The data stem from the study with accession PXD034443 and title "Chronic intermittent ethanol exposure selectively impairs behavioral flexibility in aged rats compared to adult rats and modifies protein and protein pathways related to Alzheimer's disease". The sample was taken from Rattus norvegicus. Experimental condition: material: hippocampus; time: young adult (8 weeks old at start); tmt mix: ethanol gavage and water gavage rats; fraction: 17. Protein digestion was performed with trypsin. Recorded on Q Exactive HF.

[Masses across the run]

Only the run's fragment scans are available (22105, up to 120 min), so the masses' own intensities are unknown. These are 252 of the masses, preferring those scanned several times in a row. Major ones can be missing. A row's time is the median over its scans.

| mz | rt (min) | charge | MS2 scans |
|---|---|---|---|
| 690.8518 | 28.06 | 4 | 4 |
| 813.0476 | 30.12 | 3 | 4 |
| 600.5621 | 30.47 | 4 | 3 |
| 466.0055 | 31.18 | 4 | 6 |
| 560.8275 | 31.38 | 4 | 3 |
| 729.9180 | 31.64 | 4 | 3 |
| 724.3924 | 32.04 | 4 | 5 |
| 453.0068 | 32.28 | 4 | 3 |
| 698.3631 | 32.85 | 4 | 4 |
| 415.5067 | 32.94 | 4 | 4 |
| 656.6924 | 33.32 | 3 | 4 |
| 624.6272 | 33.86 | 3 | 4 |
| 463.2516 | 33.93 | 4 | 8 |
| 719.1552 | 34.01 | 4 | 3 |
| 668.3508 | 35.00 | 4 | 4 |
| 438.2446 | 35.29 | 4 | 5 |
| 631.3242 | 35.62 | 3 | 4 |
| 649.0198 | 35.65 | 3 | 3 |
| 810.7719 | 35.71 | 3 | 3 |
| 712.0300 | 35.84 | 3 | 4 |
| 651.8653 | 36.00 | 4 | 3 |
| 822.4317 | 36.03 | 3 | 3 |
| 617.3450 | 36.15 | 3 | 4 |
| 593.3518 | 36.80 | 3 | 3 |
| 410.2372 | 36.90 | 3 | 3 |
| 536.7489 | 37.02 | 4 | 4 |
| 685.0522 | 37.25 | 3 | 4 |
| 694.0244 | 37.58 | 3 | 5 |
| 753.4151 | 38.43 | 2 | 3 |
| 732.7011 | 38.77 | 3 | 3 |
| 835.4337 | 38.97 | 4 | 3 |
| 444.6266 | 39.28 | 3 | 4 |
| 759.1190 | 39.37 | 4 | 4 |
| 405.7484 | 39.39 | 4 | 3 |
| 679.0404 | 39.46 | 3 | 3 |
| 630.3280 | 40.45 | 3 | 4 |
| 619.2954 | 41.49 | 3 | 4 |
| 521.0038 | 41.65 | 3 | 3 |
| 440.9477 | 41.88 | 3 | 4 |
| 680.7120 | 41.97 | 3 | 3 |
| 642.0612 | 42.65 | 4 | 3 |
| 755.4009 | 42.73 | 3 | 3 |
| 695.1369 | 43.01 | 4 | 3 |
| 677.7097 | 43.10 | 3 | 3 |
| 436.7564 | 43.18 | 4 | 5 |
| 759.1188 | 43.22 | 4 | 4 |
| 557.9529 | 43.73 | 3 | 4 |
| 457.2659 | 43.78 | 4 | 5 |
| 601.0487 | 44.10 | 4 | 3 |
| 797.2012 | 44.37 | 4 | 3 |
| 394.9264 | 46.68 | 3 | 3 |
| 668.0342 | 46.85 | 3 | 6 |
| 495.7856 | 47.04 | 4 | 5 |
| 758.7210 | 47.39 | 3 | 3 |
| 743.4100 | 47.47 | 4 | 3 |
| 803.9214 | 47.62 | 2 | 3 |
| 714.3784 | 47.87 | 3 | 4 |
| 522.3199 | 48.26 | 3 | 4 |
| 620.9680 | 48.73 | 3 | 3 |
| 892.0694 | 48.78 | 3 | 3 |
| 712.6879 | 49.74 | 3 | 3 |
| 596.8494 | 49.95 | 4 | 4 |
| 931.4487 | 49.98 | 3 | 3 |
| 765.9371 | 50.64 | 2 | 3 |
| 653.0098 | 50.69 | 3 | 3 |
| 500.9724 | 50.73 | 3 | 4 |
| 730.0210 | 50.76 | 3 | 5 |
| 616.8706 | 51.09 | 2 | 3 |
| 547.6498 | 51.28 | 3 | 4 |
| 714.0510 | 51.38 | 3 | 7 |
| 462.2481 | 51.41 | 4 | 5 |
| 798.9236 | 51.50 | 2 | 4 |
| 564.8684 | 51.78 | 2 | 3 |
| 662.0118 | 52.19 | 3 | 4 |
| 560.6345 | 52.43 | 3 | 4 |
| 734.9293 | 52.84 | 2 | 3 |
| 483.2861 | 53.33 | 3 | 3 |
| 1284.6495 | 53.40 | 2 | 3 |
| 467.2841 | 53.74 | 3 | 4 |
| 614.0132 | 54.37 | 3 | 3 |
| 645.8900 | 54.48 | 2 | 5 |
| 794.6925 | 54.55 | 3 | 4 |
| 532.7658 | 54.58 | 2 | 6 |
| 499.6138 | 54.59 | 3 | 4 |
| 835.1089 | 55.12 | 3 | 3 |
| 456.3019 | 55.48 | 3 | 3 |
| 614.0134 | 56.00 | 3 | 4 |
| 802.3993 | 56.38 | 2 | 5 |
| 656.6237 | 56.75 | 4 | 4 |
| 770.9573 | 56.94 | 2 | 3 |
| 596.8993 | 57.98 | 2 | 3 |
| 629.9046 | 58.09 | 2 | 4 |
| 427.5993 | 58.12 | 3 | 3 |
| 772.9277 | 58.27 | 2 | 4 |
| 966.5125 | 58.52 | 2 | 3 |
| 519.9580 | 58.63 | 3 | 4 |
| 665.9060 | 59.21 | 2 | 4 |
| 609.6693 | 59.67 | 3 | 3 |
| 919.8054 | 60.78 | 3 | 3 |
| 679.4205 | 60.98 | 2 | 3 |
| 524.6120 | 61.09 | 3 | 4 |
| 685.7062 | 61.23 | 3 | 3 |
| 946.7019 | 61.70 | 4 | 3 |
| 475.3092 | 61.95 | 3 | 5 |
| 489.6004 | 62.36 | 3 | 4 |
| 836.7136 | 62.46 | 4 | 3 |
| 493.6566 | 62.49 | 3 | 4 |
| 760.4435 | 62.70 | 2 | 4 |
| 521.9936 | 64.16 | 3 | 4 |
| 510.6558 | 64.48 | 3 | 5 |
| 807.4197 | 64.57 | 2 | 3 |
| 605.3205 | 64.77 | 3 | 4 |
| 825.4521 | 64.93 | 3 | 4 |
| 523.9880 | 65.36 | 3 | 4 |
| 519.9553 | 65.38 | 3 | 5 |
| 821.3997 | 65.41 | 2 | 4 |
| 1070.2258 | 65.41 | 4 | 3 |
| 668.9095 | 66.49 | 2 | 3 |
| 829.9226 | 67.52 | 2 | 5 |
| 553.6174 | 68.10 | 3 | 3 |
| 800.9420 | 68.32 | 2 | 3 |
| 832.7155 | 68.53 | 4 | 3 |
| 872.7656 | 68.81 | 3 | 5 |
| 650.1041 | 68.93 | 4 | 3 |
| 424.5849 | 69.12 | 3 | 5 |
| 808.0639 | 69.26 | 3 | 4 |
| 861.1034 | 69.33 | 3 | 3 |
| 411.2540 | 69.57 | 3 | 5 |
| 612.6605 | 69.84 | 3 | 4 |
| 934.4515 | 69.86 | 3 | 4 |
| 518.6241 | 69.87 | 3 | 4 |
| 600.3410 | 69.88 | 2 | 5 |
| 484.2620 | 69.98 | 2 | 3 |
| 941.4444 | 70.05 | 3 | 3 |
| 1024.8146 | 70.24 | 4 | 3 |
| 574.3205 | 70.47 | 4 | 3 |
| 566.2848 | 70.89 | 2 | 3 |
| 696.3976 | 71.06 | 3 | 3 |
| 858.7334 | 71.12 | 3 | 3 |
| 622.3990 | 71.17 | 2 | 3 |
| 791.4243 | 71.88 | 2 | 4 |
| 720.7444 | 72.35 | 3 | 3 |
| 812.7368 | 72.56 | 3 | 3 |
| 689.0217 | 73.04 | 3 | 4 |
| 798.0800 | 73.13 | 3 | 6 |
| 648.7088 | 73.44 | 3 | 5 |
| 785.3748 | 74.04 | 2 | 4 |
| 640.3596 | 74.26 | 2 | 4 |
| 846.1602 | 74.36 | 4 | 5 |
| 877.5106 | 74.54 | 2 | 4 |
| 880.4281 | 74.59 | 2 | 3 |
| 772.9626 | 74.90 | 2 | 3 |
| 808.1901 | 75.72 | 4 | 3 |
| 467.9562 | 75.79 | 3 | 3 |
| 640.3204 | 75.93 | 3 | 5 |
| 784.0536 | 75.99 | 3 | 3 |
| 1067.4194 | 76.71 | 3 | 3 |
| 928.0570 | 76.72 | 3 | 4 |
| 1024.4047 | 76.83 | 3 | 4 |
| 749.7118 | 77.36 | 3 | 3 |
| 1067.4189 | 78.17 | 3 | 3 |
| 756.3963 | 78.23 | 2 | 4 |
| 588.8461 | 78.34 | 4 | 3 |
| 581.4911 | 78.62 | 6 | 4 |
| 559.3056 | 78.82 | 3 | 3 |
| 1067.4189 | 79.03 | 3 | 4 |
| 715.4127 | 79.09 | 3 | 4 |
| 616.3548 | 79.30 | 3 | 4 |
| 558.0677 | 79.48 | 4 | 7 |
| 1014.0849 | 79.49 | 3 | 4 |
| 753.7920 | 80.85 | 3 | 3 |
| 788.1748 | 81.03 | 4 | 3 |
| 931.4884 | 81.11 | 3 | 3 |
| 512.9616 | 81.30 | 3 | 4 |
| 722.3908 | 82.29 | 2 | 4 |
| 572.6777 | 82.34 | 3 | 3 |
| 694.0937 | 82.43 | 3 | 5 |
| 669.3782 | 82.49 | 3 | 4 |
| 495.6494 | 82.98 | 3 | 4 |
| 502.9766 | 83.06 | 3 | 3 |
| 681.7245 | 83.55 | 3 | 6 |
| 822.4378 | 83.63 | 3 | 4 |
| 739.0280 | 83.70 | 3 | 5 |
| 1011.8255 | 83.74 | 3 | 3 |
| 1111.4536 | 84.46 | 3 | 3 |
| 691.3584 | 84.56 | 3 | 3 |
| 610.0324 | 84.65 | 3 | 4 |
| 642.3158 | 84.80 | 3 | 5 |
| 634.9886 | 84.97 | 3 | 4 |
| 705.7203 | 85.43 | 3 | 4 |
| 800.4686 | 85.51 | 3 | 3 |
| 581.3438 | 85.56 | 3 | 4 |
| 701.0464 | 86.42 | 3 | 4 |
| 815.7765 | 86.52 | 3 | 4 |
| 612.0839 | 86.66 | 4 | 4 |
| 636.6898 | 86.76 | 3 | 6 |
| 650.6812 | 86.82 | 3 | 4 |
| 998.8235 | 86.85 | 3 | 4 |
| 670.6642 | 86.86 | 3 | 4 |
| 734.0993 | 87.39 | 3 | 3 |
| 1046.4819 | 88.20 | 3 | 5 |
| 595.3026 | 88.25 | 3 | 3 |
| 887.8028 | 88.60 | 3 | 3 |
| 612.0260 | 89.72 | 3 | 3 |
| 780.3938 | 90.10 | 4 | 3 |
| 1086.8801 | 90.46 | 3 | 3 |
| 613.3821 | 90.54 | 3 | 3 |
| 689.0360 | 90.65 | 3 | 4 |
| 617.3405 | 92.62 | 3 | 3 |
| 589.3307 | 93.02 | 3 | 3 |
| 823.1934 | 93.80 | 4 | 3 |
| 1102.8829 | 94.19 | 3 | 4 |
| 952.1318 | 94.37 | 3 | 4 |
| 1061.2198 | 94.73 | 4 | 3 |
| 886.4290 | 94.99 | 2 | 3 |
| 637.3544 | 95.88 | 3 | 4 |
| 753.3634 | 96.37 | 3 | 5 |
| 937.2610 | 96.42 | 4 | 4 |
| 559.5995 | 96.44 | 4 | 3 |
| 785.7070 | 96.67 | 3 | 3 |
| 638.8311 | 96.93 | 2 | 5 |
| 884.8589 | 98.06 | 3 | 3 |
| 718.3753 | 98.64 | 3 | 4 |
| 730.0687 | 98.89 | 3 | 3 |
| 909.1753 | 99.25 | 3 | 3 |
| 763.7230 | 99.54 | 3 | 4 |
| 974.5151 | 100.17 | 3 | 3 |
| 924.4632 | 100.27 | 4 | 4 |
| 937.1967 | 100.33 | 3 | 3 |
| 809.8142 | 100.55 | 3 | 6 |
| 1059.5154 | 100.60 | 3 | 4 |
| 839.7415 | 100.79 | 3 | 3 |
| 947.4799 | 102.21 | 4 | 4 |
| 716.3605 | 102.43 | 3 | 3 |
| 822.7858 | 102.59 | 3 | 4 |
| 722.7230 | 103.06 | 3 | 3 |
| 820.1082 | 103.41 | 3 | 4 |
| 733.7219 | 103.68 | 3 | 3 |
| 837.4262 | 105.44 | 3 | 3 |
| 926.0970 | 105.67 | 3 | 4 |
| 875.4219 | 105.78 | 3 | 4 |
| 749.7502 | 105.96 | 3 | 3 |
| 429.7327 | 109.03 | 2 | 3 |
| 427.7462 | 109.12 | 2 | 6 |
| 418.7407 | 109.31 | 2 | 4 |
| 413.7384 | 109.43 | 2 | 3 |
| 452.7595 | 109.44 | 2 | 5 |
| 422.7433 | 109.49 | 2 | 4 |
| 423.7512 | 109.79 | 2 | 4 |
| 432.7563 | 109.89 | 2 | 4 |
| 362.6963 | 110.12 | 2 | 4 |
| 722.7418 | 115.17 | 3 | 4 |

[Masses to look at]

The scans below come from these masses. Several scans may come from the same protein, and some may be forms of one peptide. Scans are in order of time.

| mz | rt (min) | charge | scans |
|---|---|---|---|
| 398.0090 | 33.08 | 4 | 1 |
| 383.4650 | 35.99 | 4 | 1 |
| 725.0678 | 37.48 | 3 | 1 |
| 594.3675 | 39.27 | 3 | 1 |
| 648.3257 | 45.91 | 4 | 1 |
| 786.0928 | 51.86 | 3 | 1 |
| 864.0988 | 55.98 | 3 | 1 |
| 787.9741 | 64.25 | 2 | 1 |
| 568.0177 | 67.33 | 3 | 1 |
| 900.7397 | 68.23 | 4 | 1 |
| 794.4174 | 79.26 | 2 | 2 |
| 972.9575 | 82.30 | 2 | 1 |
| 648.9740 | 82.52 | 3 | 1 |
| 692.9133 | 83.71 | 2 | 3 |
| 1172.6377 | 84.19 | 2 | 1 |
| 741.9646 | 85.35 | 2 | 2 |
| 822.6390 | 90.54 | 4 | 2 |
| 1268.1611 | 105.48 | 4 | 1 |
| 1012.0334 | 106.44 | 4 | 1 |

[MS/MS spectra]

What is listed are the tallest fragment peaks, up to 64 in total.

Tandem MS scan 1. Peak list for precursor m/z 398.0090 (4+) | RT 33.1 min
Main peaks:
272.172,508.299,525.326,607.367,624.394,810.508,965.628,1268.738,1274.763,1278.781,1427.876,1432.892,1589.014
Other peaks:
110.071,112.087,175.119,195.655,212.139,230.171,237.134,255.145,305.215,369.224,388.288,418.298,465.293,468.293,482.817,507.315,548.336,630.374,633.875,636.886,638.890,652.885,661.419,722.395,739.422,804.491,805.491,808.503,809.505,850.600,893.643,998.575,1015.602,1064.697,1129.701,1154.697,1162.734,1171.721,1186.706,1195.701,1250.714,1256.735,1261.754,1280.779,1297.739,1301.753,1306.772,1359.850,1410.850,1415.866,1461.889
Matches: {"(tmtpro)-IK(tmtpro)DVPRPR": "secure"}
Protein: NADPH:adrenodoxin oxidoreductase, mitochondrial (Fdxr, P56522)
Annotation:
y1	175.12
y2	272.17
y4	525.33
y5	624.39
y6	739.42
y7	1171.72
b1	418.30
b2	850.60
b3	965.63
b4	1064.70
y2-NH3	255.15
y4-H2O	507.32
y4-NH3	508.30
y5-NH3	607.37
y6-NH3	722.40
y7-NH3	1154.70
precursor	1589.01
int. K(tmtpro)D	548.34
R-NH3 immonium	112.09
intact tag	305.22

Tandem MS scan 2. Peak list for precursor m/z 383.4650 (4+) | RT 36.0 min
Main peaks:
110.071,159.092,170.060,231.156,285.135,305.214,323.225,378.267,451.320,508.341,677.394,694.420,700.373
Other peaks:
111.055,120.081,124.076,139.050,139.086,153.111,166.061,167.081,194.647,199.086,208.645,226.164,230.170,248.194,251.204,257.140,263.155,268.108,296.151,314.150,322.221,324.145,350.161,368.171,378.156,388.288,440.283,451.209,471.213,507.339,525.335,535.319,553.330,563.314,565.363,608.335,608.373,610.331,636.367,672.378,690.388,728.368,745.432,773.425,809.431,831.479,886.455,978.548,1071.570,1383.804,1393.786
Matches: {"(tmtpro)-M(ox)TFHWGK(tmtpro)": "secure"}
Protein: Receptor-type tyrosine-protein phosphatase zeta (Ptprz1, Q62656)
Annotation:
y1	451.32
y1(2+)	226.16
y2	508.34
y3	694.42
y4	831.48
y5	978.55
y3-NH3	677.39
b3-CH4SO	636.37
b4-CH4SO	773.43
int. FH-CO	257.14
int. FH	285.14
int. HW-CO	296.15
int. HW	324.15
int. FHW	471.21
H immonium	110.07
F immonium	120.08
W immonium	159.09
intact tag	305.21

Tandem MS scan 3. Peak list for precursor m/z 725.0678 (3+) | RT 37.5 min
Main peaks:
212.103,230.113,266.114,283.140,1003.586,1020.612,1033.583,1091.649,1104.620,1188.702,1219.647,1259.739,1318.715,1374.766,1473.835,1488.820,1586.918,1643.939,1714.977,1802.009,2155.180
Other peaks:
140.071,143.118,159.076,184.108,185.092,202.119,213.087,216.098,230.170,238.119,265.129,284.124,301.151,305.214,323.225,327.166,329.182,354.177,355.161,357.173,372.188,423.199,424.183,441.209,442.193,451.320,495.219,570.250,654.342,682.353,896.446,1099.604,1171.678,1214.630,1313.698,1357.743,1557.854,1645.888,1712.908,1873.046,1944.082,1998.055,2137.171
Matches: {"QTAASAGLVDAPAPSAASRK(tmtpro)": "secure"}
Protein: Synapsin-2 (Syn2, Q63537)
Annotation:
y1	451.32
y7	1020.61
y8	1091.65
y9	1188.70
y10	1259.74
y11	1374.77
y12	1473.84
y13	1586.92
y14	1643.94
y15	1714.98
y16	1802.01
y17	1873.05
y18	1944.08
b2	230.11
b3	301.15
b4	372.19
y7-NH3	1003.59
y9-NH3	1171.68
y11-NH3	1357.74
b2-H2O	212.10
b2-NH3	213.09
b3-H2O	283.14
b3-NH3	284.12
b4-H2O	354.18
b4-NH3	355.16
b5-H2O	441.21
b5-NH3	442.19
b7-NH3	570.25
b8-H2O	682.35
b10-H2O	896.45
a2	202.12
int. AS	159.08
int. PS	185.09
int. SAG	216.10
int. APSA	327.17
int. SAGL	329.18
intact tag	305.21

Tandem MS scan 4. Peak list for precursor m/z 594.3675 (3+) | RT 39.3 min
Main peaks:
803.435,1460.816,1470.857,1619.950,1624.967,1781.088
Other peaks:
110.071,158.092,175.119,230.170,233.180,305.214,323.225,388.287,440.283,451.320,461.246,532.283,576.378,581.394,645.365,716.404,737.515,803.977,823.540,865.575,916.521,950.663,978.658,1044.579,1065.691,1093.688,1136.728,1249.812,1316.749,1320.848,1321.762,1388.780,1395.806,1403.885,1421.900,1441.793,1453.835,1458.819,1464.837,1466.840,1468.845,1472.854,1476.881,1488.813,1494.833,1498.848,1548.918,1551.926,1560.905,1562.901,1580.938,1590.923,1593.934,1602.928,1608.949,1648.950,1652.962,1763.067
Matches: {"(tmtpro)-K(tmtpro)QISAIATQGR": "secure"}
Protein: Contactin associated protein 2 (Cntnap2, A0A8I6GH02)
Annotation:
y1	175.12
y4	461.25
y5	532.28
y6	645.37
y7	716.40
y8	803.44
y9	916.52
y10	1044.58
b1	737.52
b2	865.58
b3	978.66
b4	1065.69
b5	1136.73
b6	1249.81
b7	1320.85
b8	1421.90
y1-NH3	158.09
b8-H2O	1403.89
a3	950.66
precursor	1781.09
intact tag	305.21

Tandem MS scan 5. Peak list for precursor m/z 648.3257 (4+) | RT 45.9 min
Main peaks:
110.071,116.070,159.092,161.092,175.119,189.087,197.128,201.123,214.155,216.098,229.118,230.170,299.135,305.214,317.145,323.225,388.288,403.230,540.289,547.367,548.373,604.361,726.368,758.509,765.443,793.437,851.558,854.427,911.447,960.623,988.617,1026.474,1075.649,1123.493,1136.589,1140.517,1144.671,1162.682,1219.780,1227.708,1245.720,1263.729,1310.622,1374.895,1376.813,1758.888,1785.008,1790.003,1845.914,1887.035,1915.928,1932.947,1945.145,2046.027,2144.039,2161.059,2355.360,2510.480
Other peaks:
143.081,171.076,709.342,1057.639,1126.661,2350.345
Matches: {"(tmtpro)-TSQIDISSGSGLNDGQWHEVR": "secure"}
Protein: Contactin associated protein 2 (Cntnap2, A0A8I6GH02)
Annotation:
y1	175.12
y3	403.23
y4	540.29
y5	726.37
y6	854.43
y7	911.45
y8	1026.47
y9	1140.52
y11	1310.62
y5-NH3	709.34
y9-NH3	1123.49
H immonium	110.07
W immonium	159.09
intact tag	305.21

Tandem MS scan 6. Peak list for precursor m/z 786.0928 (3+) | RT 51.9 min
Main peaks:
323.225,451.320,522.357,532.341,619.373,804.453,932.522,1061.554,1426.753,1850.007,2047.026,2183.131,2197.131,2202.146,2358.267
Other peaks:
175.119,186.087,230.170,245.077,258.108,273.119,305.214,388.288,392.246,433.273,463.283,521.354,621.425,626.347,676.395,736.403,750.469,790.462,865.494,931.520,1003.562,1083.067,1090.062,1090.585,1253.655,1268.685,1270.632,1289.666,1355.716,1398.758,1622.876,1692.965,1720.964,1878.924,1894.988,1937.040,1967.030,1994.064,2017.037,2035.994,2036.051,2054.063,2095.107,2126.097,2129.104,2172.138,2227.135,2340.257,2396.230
Matches: no confident match

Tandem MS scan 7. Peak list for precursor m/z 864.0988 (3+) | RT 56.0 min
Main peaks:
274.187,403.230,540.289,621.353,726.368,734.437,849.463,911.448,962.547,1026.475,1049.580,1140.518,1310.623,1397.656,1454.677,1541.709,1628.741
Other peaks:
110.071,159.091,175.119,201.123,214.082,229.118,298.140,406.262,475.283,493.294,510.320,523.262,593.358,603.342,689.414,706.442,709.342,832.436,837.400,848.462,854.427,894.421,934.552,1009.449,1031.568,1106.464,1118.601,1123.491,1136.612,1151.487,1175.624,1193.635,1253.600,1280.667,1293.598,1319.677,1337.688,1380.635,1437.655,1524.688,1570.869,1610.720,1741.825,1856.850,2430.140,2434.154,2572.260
Same neutral mass as scan 5, in a different charge state, but 10 min later. Shared peaks include scan 5's y3, y4, y5, y6, y7, y8, y9 and y11.
Matches: {"(tmtpro)-TSQIDISSGSGLNDGQWHEVR": "secure"}
Protein: Contactin associated protein 2 (Cntnap2, A0A8I6GH02)
Annotation:
y1	175.12
y2	274.19
y3	403.23
y4	540.29
y5	726.37
y6	854.43
y7	911.45
y8	1026.48
y9	1140.52
y10	1253.60
y11	1310.62
y12	1397.66
y13	1454.68
y14	1541.71
y15	1628.74
y16	1741.83
y17	1856.85
b1	406.26
b2	493.29
b3	621.35
b4	734.44
b5	849.46
b6	962.55
b7	1049.58
b8	1136.61
b9	1193.64
b10	1280.67
b11	1337.69
y4-NH3	523.26
y5-NH3	709.34
y6-NH3	837.40
y7-NH3	894.42
y8-NH3	1009.45
y9-NH3	1123.49
y11-NH3	1293.60
y12-NH3	1380.64
y13-NH3	1437.66
y14-NH3	1524.69
y15-H2O	1610.72
b2-H2O	475.28
b3-H2O	603.34
b5-NH3	832.44
b7-H2O	1031.57
b8-H2O	1118.60
b9-H2O	1175.62
b11-H2O	1319.68
a3	593.36
a4	706.44
a6	934.55
int. IS	201.12
int. ID	229.12
H immonium	110.07
W immonium	159.09

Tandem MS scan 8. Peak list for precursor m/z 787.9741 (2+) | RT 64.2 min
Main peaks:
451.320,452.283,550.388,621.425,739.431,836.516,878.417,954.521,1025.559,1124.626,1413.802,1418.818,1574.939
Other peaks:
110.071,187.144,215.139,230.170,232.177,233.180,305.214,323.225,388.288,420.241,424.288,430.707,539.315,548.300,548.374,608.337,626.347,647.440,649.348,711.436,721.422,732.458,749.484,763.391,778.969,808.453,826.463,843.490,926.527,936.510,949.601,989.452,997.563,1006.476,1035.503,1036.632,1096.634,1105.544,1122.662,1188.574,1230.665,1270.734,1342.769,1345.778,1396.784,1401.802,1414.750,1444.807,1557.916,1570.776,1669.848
Matches: {"(tmtpro)-FSSLSQAVK(tmtpro)": "secure"}
Protein: Synapsin-2 (Syn2, Q63537)
Annotation:
y1	451.32
y2	550.39
y3	621.43
y4	749.48
y5	836.52
y6	949.60
y7	1036.63
b1	452.28
b2	539.32
b3	626.35
b4	739.43
b5	826.46
b6	954.52
b7	1025.56
b8	1124.63
y4-NH3	732.46
b3-H2O	608.34
b4-H2O	721.42
b5-H2O	808.45
b6-H2O	936.51
a1	424.29
a4	711.44
a6	926.53
a7	997.56
a8	1096.63
precursor-H2O(2+)	778.97
precursor	1574.94
intact tag	305.21

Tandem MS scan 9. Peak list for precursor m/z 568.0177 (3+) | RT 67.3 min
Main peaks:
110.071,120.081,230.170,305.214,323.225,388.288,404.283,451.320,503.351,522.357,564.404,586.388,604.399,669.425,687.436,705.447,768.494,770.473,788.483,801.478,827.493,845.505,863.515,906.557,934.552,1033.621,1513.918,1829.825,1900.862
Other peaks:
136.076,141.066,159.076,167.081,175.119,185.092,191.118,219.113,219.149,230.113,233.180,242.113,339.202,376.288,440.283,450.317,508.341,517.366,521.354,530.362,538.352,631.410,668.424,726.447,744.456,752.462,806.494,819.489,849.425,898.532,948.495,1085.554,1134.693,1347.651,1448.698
Matches: {"(tmtpro)-VVTTTGAVFAK(tmtpro)": "secure"}
Protein: Receptor-type tyrosine-protein phosphatase F (Q4JFC6)
Annotation:
y1	451.32
y2	522.36
y3	669.43
y4	768.49
b1	404.28
b2	503.35
b3	604.40
b4	705.45
b5	806.49
b6	863.52
b7	934.55
b8	1033.62
b3-H2O	586.39
b4-H2O	687.44
b5-H2O	788.48
b6-H2O	845.51
a1	376.29
a7	906.56
int. TG-H2O	141.07
int. TG	159.08
int. FA-CO	191.12
int. FA	219.11
int. TGA	230.11
F immonium	120.08
intact tag	305.21

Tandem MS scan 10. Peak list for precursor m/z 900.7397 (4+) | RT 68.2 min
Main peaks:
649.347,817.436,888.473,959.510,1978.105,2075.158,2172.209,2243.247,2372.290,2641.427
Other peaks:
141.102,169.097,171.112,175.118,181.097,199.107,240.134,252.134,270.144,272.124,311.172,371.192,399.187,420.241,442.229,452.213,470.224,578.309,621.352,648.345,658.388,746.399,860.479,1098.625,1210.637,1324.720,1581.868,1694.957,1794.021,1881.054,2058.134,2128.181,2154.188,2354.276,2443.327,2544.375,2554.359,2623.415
Matches: {"(tmtpro)-ASAAEPPGTAAEYLQELTRIVAAQQELLAQR": "uncertain"}
Protein: IQ motif and Sec7 domain ArfGEF 1 (Iqsec1, A0ABK0M7V6), if the peptide is right
Annotation:
y1	175.12
y19	2243.25
y20	2372.29
y21	2443.33
b22	2544.38
y7-H2O(2+)	420.24
y20-H2O	2354.28
b11-H2O	1210.64

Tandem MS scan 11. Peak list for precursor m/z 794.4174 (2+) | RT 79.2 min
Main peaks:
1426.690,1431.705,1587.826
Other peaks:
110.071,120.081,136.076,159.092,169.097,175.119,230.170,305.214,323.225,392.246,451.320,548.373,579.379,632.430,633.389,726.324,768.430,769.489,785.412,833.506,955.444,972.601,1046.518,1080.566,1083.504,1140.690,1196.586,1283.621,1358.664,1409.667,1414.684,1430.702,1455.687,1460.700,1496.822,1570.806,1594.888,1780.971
Matches: {"(tmtpro)-SLQTVC(cam)SWFR": "probable"}
Protein: Ufm1-specific protease 2 (Ufsp2, Q5XIB4)
Annotation:
y1	175.12
y7	955.44
y8	1083.50
y9	1196.59
b1	392.25
b3	633.39
b5	833.51
b7	1080.57
precursor-H2O(2+)	785.41
precursor	1587.83
F immonium	120.08
W immonium	159.09
intact tag	305.21

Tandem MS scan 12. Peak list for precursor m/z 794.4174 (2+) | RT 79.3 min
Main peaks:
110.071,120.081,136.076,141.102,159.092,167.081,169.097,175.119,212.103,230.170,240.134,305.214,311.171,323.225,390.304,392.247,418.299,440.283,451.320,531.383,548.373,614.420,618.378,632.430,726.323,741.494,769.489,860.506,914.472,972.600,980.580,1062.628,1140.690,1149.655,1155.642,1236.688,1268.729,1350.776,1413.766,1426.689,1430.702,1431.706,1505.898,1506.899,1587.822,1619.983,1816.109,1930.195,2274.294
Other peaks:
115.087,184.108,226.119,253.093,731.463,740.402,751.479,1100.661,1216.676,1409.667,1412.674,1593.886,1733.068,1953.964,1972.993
Matches: {"(tmtpro)-SLQTVC(cam)SWFR": "uncertain"}
Protein: Ufm1-specific protease 2 (Ufsp2, Q5XIB4), if the peptide is right
Annotation:
y1	175.12
b1	392.25
precursor	1587.82
F immonium	120.08
W immonium	159.09
intact tag	305.21

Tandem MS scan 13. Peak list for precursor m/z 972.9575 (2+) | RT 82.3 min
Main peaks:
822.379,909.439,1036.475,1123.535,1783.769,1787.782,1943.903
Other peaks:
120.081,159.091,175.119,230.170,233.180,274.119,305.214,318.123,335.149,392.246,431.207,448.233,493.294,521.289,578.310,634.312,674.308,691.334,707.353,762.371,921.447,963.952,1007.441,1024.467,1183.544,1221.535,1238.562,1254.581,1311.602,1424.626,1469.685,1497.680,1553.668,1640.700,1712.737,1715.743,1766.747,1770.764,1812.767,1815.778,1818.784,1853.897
Matches: {"(tmtpro)-SEGEDVDFAGWLC(cam)R": "secure"}
Protein: Dual specificity mitogen-activated protein kinase kinase 2 (Map2k2, P36506)
Annotation:
y1	175.12
y2	335.15
y3	448.23
y4	634.31
y5	691.33
y6	762.37
y7	909.44
y8	1024.47
y9	1123.54
y10	1238.56
y12	1424.63
y13	1553.67
b1	392.25
b2	521.29
b3	578.31
b4	707.35
b5	822.38
b6	921.45
b7	1036.48
b8	1183.54
b9	1254.58
b10	1311.60
b11	1497.68
y2-NH3	318.12
y3-NH3	431.21
y5-NH3	674.31
y8-NH3	1007.44
y10-NH3	1221.54
a2	493.29
a11	1469.69
precursor-H2O(2+)	963.95
int. LC(cam)	274.12
F immonium	120.08
W immonium	159.09
intact tag	305.21

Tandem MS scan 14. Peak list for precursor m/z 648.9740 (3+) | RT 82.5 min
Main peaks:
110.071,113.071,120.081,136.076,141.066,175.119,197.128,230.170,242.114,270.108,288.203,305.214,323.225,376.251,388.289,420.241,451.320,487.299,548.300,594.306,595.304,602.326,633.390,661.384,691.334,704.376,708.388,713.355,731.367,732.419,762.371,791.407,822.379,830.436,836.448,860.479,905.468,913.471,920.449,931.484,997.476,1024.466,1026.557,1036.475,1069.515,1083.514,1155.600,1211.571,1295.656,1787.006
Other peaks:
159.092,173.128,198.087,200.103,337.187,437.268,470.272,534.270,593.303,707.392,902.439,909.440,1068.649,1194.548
Same neutral mass as scan 13, at another charge and at about the same time. Recurring here: that scan's b5, b7, y1, y5, y6, y7 and y8.
Matches: {"(tmtpro)-SEGEDVDFAGWLC(cam)R": "probable"}
Protein: Dual specificity mitogen-activated protein kinase kinase 2 (Map2k2, P36506)
Annotation:
y1	175.12
y5	691.33
y6	762.37
y7	909.44
y8	1024.47
b5	822.38
b7	1036.48
F immonium	120.08
W immonium	159.09
intact tag	305.21

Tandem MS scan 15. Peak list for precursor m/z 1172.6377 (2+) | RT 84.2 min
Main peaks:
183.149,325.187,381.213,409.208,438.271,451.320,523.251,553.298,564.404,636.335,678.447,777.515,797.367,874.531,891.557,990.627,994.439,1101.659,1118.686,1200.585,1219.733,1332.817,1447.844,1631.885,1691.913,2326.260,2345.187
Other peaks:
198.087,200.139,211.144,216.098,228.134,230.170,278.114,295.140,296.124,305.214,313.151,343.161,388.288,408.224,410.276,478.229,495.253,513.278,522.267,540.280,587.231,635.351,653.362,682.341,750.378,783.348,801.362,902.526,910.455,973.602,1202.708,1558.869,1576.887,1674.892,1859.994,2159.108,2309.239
Matches: {"QSPINIDEDLTQVNVNLK(tmtpro)": "secure"}
Protein: Receptor-type tyrosine-protein phosphatase zeta (Ptprz1, Q62656)
Annotation:
y1	451.32
y2	564.40
y3	678.45
y4	777.52
y5	891.56
y6	990.63
y7	1118.69
y8	1219.73
y9	1332.82
y10	1447.84
y11	1576.89
y12	1691.91
b2	216.10
b3	313.15
b5	540.28
b6	653.36
y5-NH3	874.53
y6-NH3	973.60
y7-NH3	1101.66
y8-NH3	1202.71
y11-H2O	1558.87
y12-NH3	1674.89
b2-H2O	198.09
b3-H2O	295.14
b3-NH3	296.12
b4-H2O	408.22
b4-NH3	409.21
b5-H2O	522.27
b5-NH3	523.25
b6-H2O	635.35
b6-NH3	636.34
b7-H2O	750.38
b9-H2O	994.44
int. PI-CO	183.15
int. IN-CO	200.14
int. PI	211.14
int. IN	228.13
int. PIN	325.19
int. NID	343.16
int. PINI	438.27
int. PINID	553.30
int. PINIDE	682.34
intact tag	305.21

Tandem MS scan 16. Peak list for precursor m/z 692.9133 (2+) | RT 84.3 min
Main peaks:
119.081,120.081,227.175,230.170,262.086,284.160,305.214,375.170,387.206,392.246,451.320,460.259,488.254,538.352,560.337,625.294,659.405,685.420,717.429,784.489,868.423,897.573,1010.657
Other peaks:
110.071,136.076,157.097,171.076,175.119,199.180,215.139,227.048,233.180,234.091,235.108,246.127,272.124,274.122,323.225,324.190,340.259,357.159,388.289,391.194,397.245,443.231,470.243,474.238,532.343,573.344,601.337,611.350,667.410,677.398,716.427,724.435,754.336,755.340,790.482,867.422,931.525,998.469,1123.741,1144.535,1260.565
Matches: no reliable match

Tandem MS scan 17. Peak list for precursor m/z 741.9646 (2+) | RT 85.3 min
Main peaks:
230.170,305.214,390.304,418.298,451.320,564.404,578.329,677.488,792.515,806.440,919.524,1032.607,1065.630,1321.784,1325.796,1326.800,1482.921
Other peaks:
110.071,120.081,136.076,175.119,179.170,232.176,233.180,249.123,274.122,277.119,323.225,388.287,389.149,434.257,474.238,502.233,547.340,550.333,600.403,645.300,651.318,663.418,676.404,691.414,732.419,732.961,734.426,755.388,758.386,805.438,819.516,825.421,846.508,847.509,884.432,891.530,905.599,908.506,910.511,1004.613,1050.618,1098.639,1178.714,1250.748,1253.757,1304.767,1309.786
Matches: {"(tmtpro)-IC(cam)LDILK(tmtpro)": "uncertain", "(tmtpro)-LC(cam)LDLLK(tmtpro)": "uncertain"}
Protein: Ubiquitin-conjugating enzyme E2 N (Ube2n, Q9EQX9)
Annotation (first sequence):
y1	451.32
y2	564.40
y3	677.49
y4	792.52
y5	905.60
y6	1065.63
b1	418.30
b2	578.33
b3	691.41
b4	806.44
b5	919.52
b6	1032.61
a1	390.30
a2	550.33
a3	663.42
a5	891.53
a6	1004.61
precursor-H2O(2+)	732.96
precursor	1482.92
int. C(cam)LD	389.15
int. C(cam)LDI	502.23
intact tag	305.21

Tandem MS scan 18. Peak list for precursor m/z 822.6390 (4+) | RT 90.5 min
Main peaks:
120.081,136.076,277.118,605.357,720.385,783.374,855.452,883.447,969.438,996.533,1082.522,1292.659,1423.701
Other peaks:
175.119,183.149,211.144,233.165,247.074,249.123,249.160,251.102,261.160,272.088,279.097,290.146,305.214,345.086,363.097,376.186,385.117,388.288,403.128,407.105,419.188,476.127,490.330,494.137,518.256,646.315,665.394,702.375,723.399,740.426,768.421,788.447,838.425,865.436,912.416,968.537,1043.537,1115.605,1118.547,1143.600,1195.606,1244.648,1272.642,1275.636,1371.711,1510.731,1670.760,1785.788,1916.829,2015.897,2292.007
Matches: {"DGK(tmtpro)DYIFEVMDC(cam)SMPLIGEHQVEDR": "secure"}
Protein: Synapsin-2 (Syn2, Q63537)
Annotation:
y1	175.12
y2	290.15
y3	419.19
y4	518.26
y5	646.32
y6	783.37
y7	912.42
y8	969.44
y9	1082.52
y10	1195.61
y11	1292.66
y12	1423.70
y13	1510.73
y14	1670.76
y15	1785.79
y16	1916.83
y17	2015.90
y19	2292.01
b3	605.36
b4	720.39
b5	883.45
b6	996.53
b7	1143.60
b8	1272.64
b9	1371.71
y11-NH3	1275.64
b4-H2O	702.38
b5-H2O	865.44
a5	855.45
a6	968.54
a7	1115.61
a8	1244.65
int. PL-CO	183.15
int. PL	211.14
int. IF-CO	233.17
int. MD	247.07
int. FE-CO	249.12
int. DY-CO	251.10
int. IF	261.16
int. FE	277.12
int. DY	279.10
int. DC(cam)S-H2O	345.09
int. DC(cam)S	363.10
int. FEV	376.19
int. MDC(cam)	407.11
int. GK(tmtpro)	490.33
int. MDC(cam)S	494.14
int. GK(tmtpro)DY	768.42
F immonium	120.08
Y immonium	136.08
intact tag	305.21

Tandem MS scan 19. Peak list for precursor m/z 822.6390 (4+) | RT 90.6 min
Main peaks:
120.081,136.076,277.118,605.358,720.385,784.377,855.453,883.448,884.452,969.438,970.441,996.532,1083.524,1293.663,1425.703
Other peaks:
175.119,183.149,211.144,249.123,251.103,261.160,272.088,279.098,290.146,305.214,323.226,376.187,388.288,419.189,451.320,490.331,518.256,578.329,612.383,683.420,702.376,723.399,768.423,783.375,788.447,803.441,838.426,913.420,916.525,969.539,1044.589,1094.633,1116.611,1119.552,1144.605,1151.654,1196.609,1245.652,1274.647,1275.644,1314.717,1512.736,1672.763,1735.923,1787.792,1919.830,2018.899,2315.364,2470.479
Same precursor as scan 18 and at about the same time. Recurring here: that scan's b5, b6, y1, y2, y3, y4, y6 and y8.
Matches: {"DGK(tmtpro)DYIFEVMDC(cam)SMPLIGEHQVEDR": "probable"}
Protein: Synapsin-2 (Syn2, Q63537)
Annotation:
y1	175.12
y2	290.15
y3	419.19
y4	518.26
y6	783.38
y8	969.44
b3	605.36
b4	720.39
b5	883.45
b6	996.53
y11-H2O	1274.65
y11-NH3	1275.64
b4-H2O	702.38
a5	855.45
int. FEV	376.19
int. GK(tmtpro)DY	768.42
F immonium	120.08
Y immonium	136.08
intact tag	305.21

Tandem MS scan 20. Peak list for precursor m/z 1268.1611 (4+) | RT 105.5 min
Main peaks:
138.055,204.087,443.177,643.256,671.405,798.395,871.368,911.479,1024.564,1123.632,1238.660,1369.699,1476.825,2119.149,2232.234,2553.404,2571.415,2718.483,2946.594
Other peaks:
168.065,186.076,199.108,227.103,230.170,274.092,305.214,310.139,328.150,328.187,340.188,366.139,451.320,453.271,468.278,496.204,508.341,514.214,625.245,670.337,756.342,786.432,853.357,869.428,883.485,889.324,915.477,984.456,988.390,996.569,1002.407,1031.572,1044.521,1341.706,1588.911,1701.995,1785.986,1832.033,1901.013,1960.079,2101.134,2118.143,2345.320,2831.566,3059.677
Matches: {"(tmtpro)-YSDQLIVDMPTEDAELDLFPELIGTEEIIK(tmtpro)EENYGK(tmtpro)": "probable"}
Protein: Receptor-type tyrosine-protein phosphatase zeta (Ptprz1, Q62656)
Annotation:
y1	451.32
y2	508.34
y3	671.41
y8	1588.91
y9	1702.00
y11	1960.08
y13	2118.14
b1	468.28
b3	670.34
b4	798.40
b5	911.48
b6	1024.56
b7	1123.63
b8	1238.66
b9	1369.70
y13-NH3	2101.13
y17-NH3	2553.40
a5	883.49
a6	996.57
a9	1341.71
int. PT	199.11
int. PE	227.10
int. PTE-H2O	310.14
int. PTE	328.15
int. IVD	328.19
int. PEL	340.19
int. PTED	443.18
int. PELI	453.27
int. PTEDA	514.21
int. PTEDAE	643.26
intact tag	305.21

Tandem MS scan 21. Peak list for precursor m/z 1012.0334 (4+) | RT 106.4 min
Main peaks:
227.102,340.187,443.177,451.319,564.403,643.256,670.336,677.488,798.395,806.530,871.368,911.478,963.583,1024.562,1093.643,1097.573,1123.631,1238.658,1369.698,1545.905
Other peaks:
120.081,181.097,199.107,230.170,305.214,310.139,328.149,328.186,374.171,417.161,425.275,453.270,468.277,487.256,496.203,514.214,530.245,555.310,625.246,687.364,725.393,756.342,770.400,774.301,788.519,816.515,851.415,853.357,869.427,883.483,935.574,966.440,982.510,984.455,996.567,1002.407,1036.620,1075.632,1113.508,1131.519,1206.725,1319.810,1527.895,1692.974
Relative to scan 20, the neutral mass is about 1024.51 Da lighter. Recurring here: that scan's b3, b4, b5, b6, b7, b8, b9 and y1. Shifted by that mass: that scan's y8 to 564.40 (y2 here), y9 to 677.49 (y3 here), y11 to 935.57 (y5 here), y13 to 1093.64 (y7 here).
Matches: {"(tmtpro)-YSDQLIVDMPTEDAELDLFPELIGTEEIIK(tmtpro)": "secure"}
Protein: Receptor-type tyrosine-protein phosphatase zeta (Ptprz1, Q62656)
Annotation:
y1	451.32
y2	564.40
y3	677.49
y4	806.53
y5	935.57
y6	1036.62
y7	1093.64
y8	1206.73
y9	1319.81
y11	1545.91
y12	1692.97
b1	468.28
b2	555.31
b3	670.34
b4	798.40
b5	911.48
b6	1024.56
b7	1123.63
b8	1238.66
b9	1369.70
y4-H2O	788.52
y7-H2O	1075.63
y11-H2O	1527.90
a4	770.40
a5	883.48
a6	996.57
int. PT-H2O	181.10
int. PT	199.11
int. PE	227.10
int. PTE-H2O	310.14
int. PTE	328.15
int. IVD	328.19
int. PEL	340.19
int. FPE	374.17
int. TEDA	417.16
int. PTED	443.18
int. PELI	453.27
int. LFPE	487.26
int. PTEDA	514.21
int. PTEDAE	643.26
F immonium	120.08
intact tag	305.21

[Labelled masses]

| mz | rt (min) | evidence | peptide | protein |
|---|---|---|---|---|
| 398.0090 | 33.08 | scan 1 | (tmtpro)-IK(tmtpro)DVPRPR | Fdxr |
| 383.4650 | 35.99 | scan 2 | (tmtpro)-M(ox)TFHWGK(tmtpro) | Ptprz1 |
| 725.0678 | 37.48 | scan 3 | QTAASAGLVDAPAPSAASRK(tmtpro) | Syn2 |
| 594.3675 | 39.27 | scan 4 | (tmtpro)-K(tmtpro)QISAIATQGR | Cntnap2 |
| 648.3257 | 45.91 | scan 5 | (tmtpro)-TSQIDISSGSGLNDGQWHEVR | Cntnap2 |
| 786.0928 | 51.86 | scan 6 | not assigned | - |
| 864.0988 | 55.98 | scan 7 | (tmtpro)-TSQIDISSGSGLNDGQWHEVR | Cntnap2 |
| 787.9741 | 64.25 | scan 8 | (tmtpro)-FSSLSQAVK(tmtpro) | Syn2 |
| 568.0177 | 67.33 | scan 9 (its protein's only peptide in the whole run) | (tmtpro)-VVTTTGAVFAK(tmtpro) | Receptor-type tyrosine-protein phosphatase F (Q4JFC6) (rests on one peptide) |
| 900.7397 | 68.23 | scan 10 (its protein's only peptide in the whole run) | (tmtpro)-ASAAEPPGTAAEYLQELTRIVAAQQELLAQR (uncertain) | Iqsec1, if the peptide is right (rests on one peptide) |
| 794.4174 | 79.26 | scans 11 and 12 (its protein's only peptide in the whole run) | (tmtpro)-SLQTVC(cam)SWFR | Ufsp2 (rests on one peptide) |
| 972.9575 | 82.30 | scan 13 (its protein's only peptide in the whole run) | (tmtpro)-SEGEDVDFAGWLC(cam)R | Map2k2 (rests on one peptide) |
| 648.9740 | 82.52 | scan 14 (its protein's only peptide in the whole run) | (tmtpro)-SEGEDVDFAGWLC(cam)R | Map2k2 (rests on one peptide) |
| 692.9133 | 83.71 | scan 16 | not assigned | - |
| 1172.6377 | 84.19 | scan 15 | QSPINIDEDLTQVNVNLK(tmtpro) | Ptprz1 |
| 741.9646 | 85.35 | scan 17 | (tmtpro)-IC(cam)LDILK(tmtpro) (I or L uncertain) | Ube2n |
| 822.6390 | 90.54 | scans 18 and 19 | DGK(tmtpro)DYIFEVMDC(cam)SMPLIGEHQVEDR | Syn2 |
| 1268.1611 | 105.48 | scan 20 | (tmtpro)-YSDQLIVDMPTEDAELDLFPELIGTEEIIK(tmtpro)EENYGK(tmtpro) | Ptprz1 |
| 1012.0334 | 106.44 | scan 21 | (tmtpro)-YSDQLIVDMPTEDAELDLFPELIGTEEIIK(tmtpro) | Ptprz1 |

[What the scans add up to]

- Scans 2, 15, 20 and 21: 4 peptides of Receptor-type tyrosine-protein phosphatase zeta (Ptprz1, Q62656). These scans cover residues 61-78, 126-132 and 400-435 of its 2316 residues.
- Scans 3, 8, 18 and 19: 3 peptides of Synapsin-2 (Syn2, Q63537). These scans cover residues 85-113 and 380-404 of its 586 residues.
- Scans 4, 5 and 7: 2 peptides of Contactin associated protein 2 (Cntnap2, A0A8I6GH02). These scans cover residues 93-103 and 442-462 of its 1332 residues.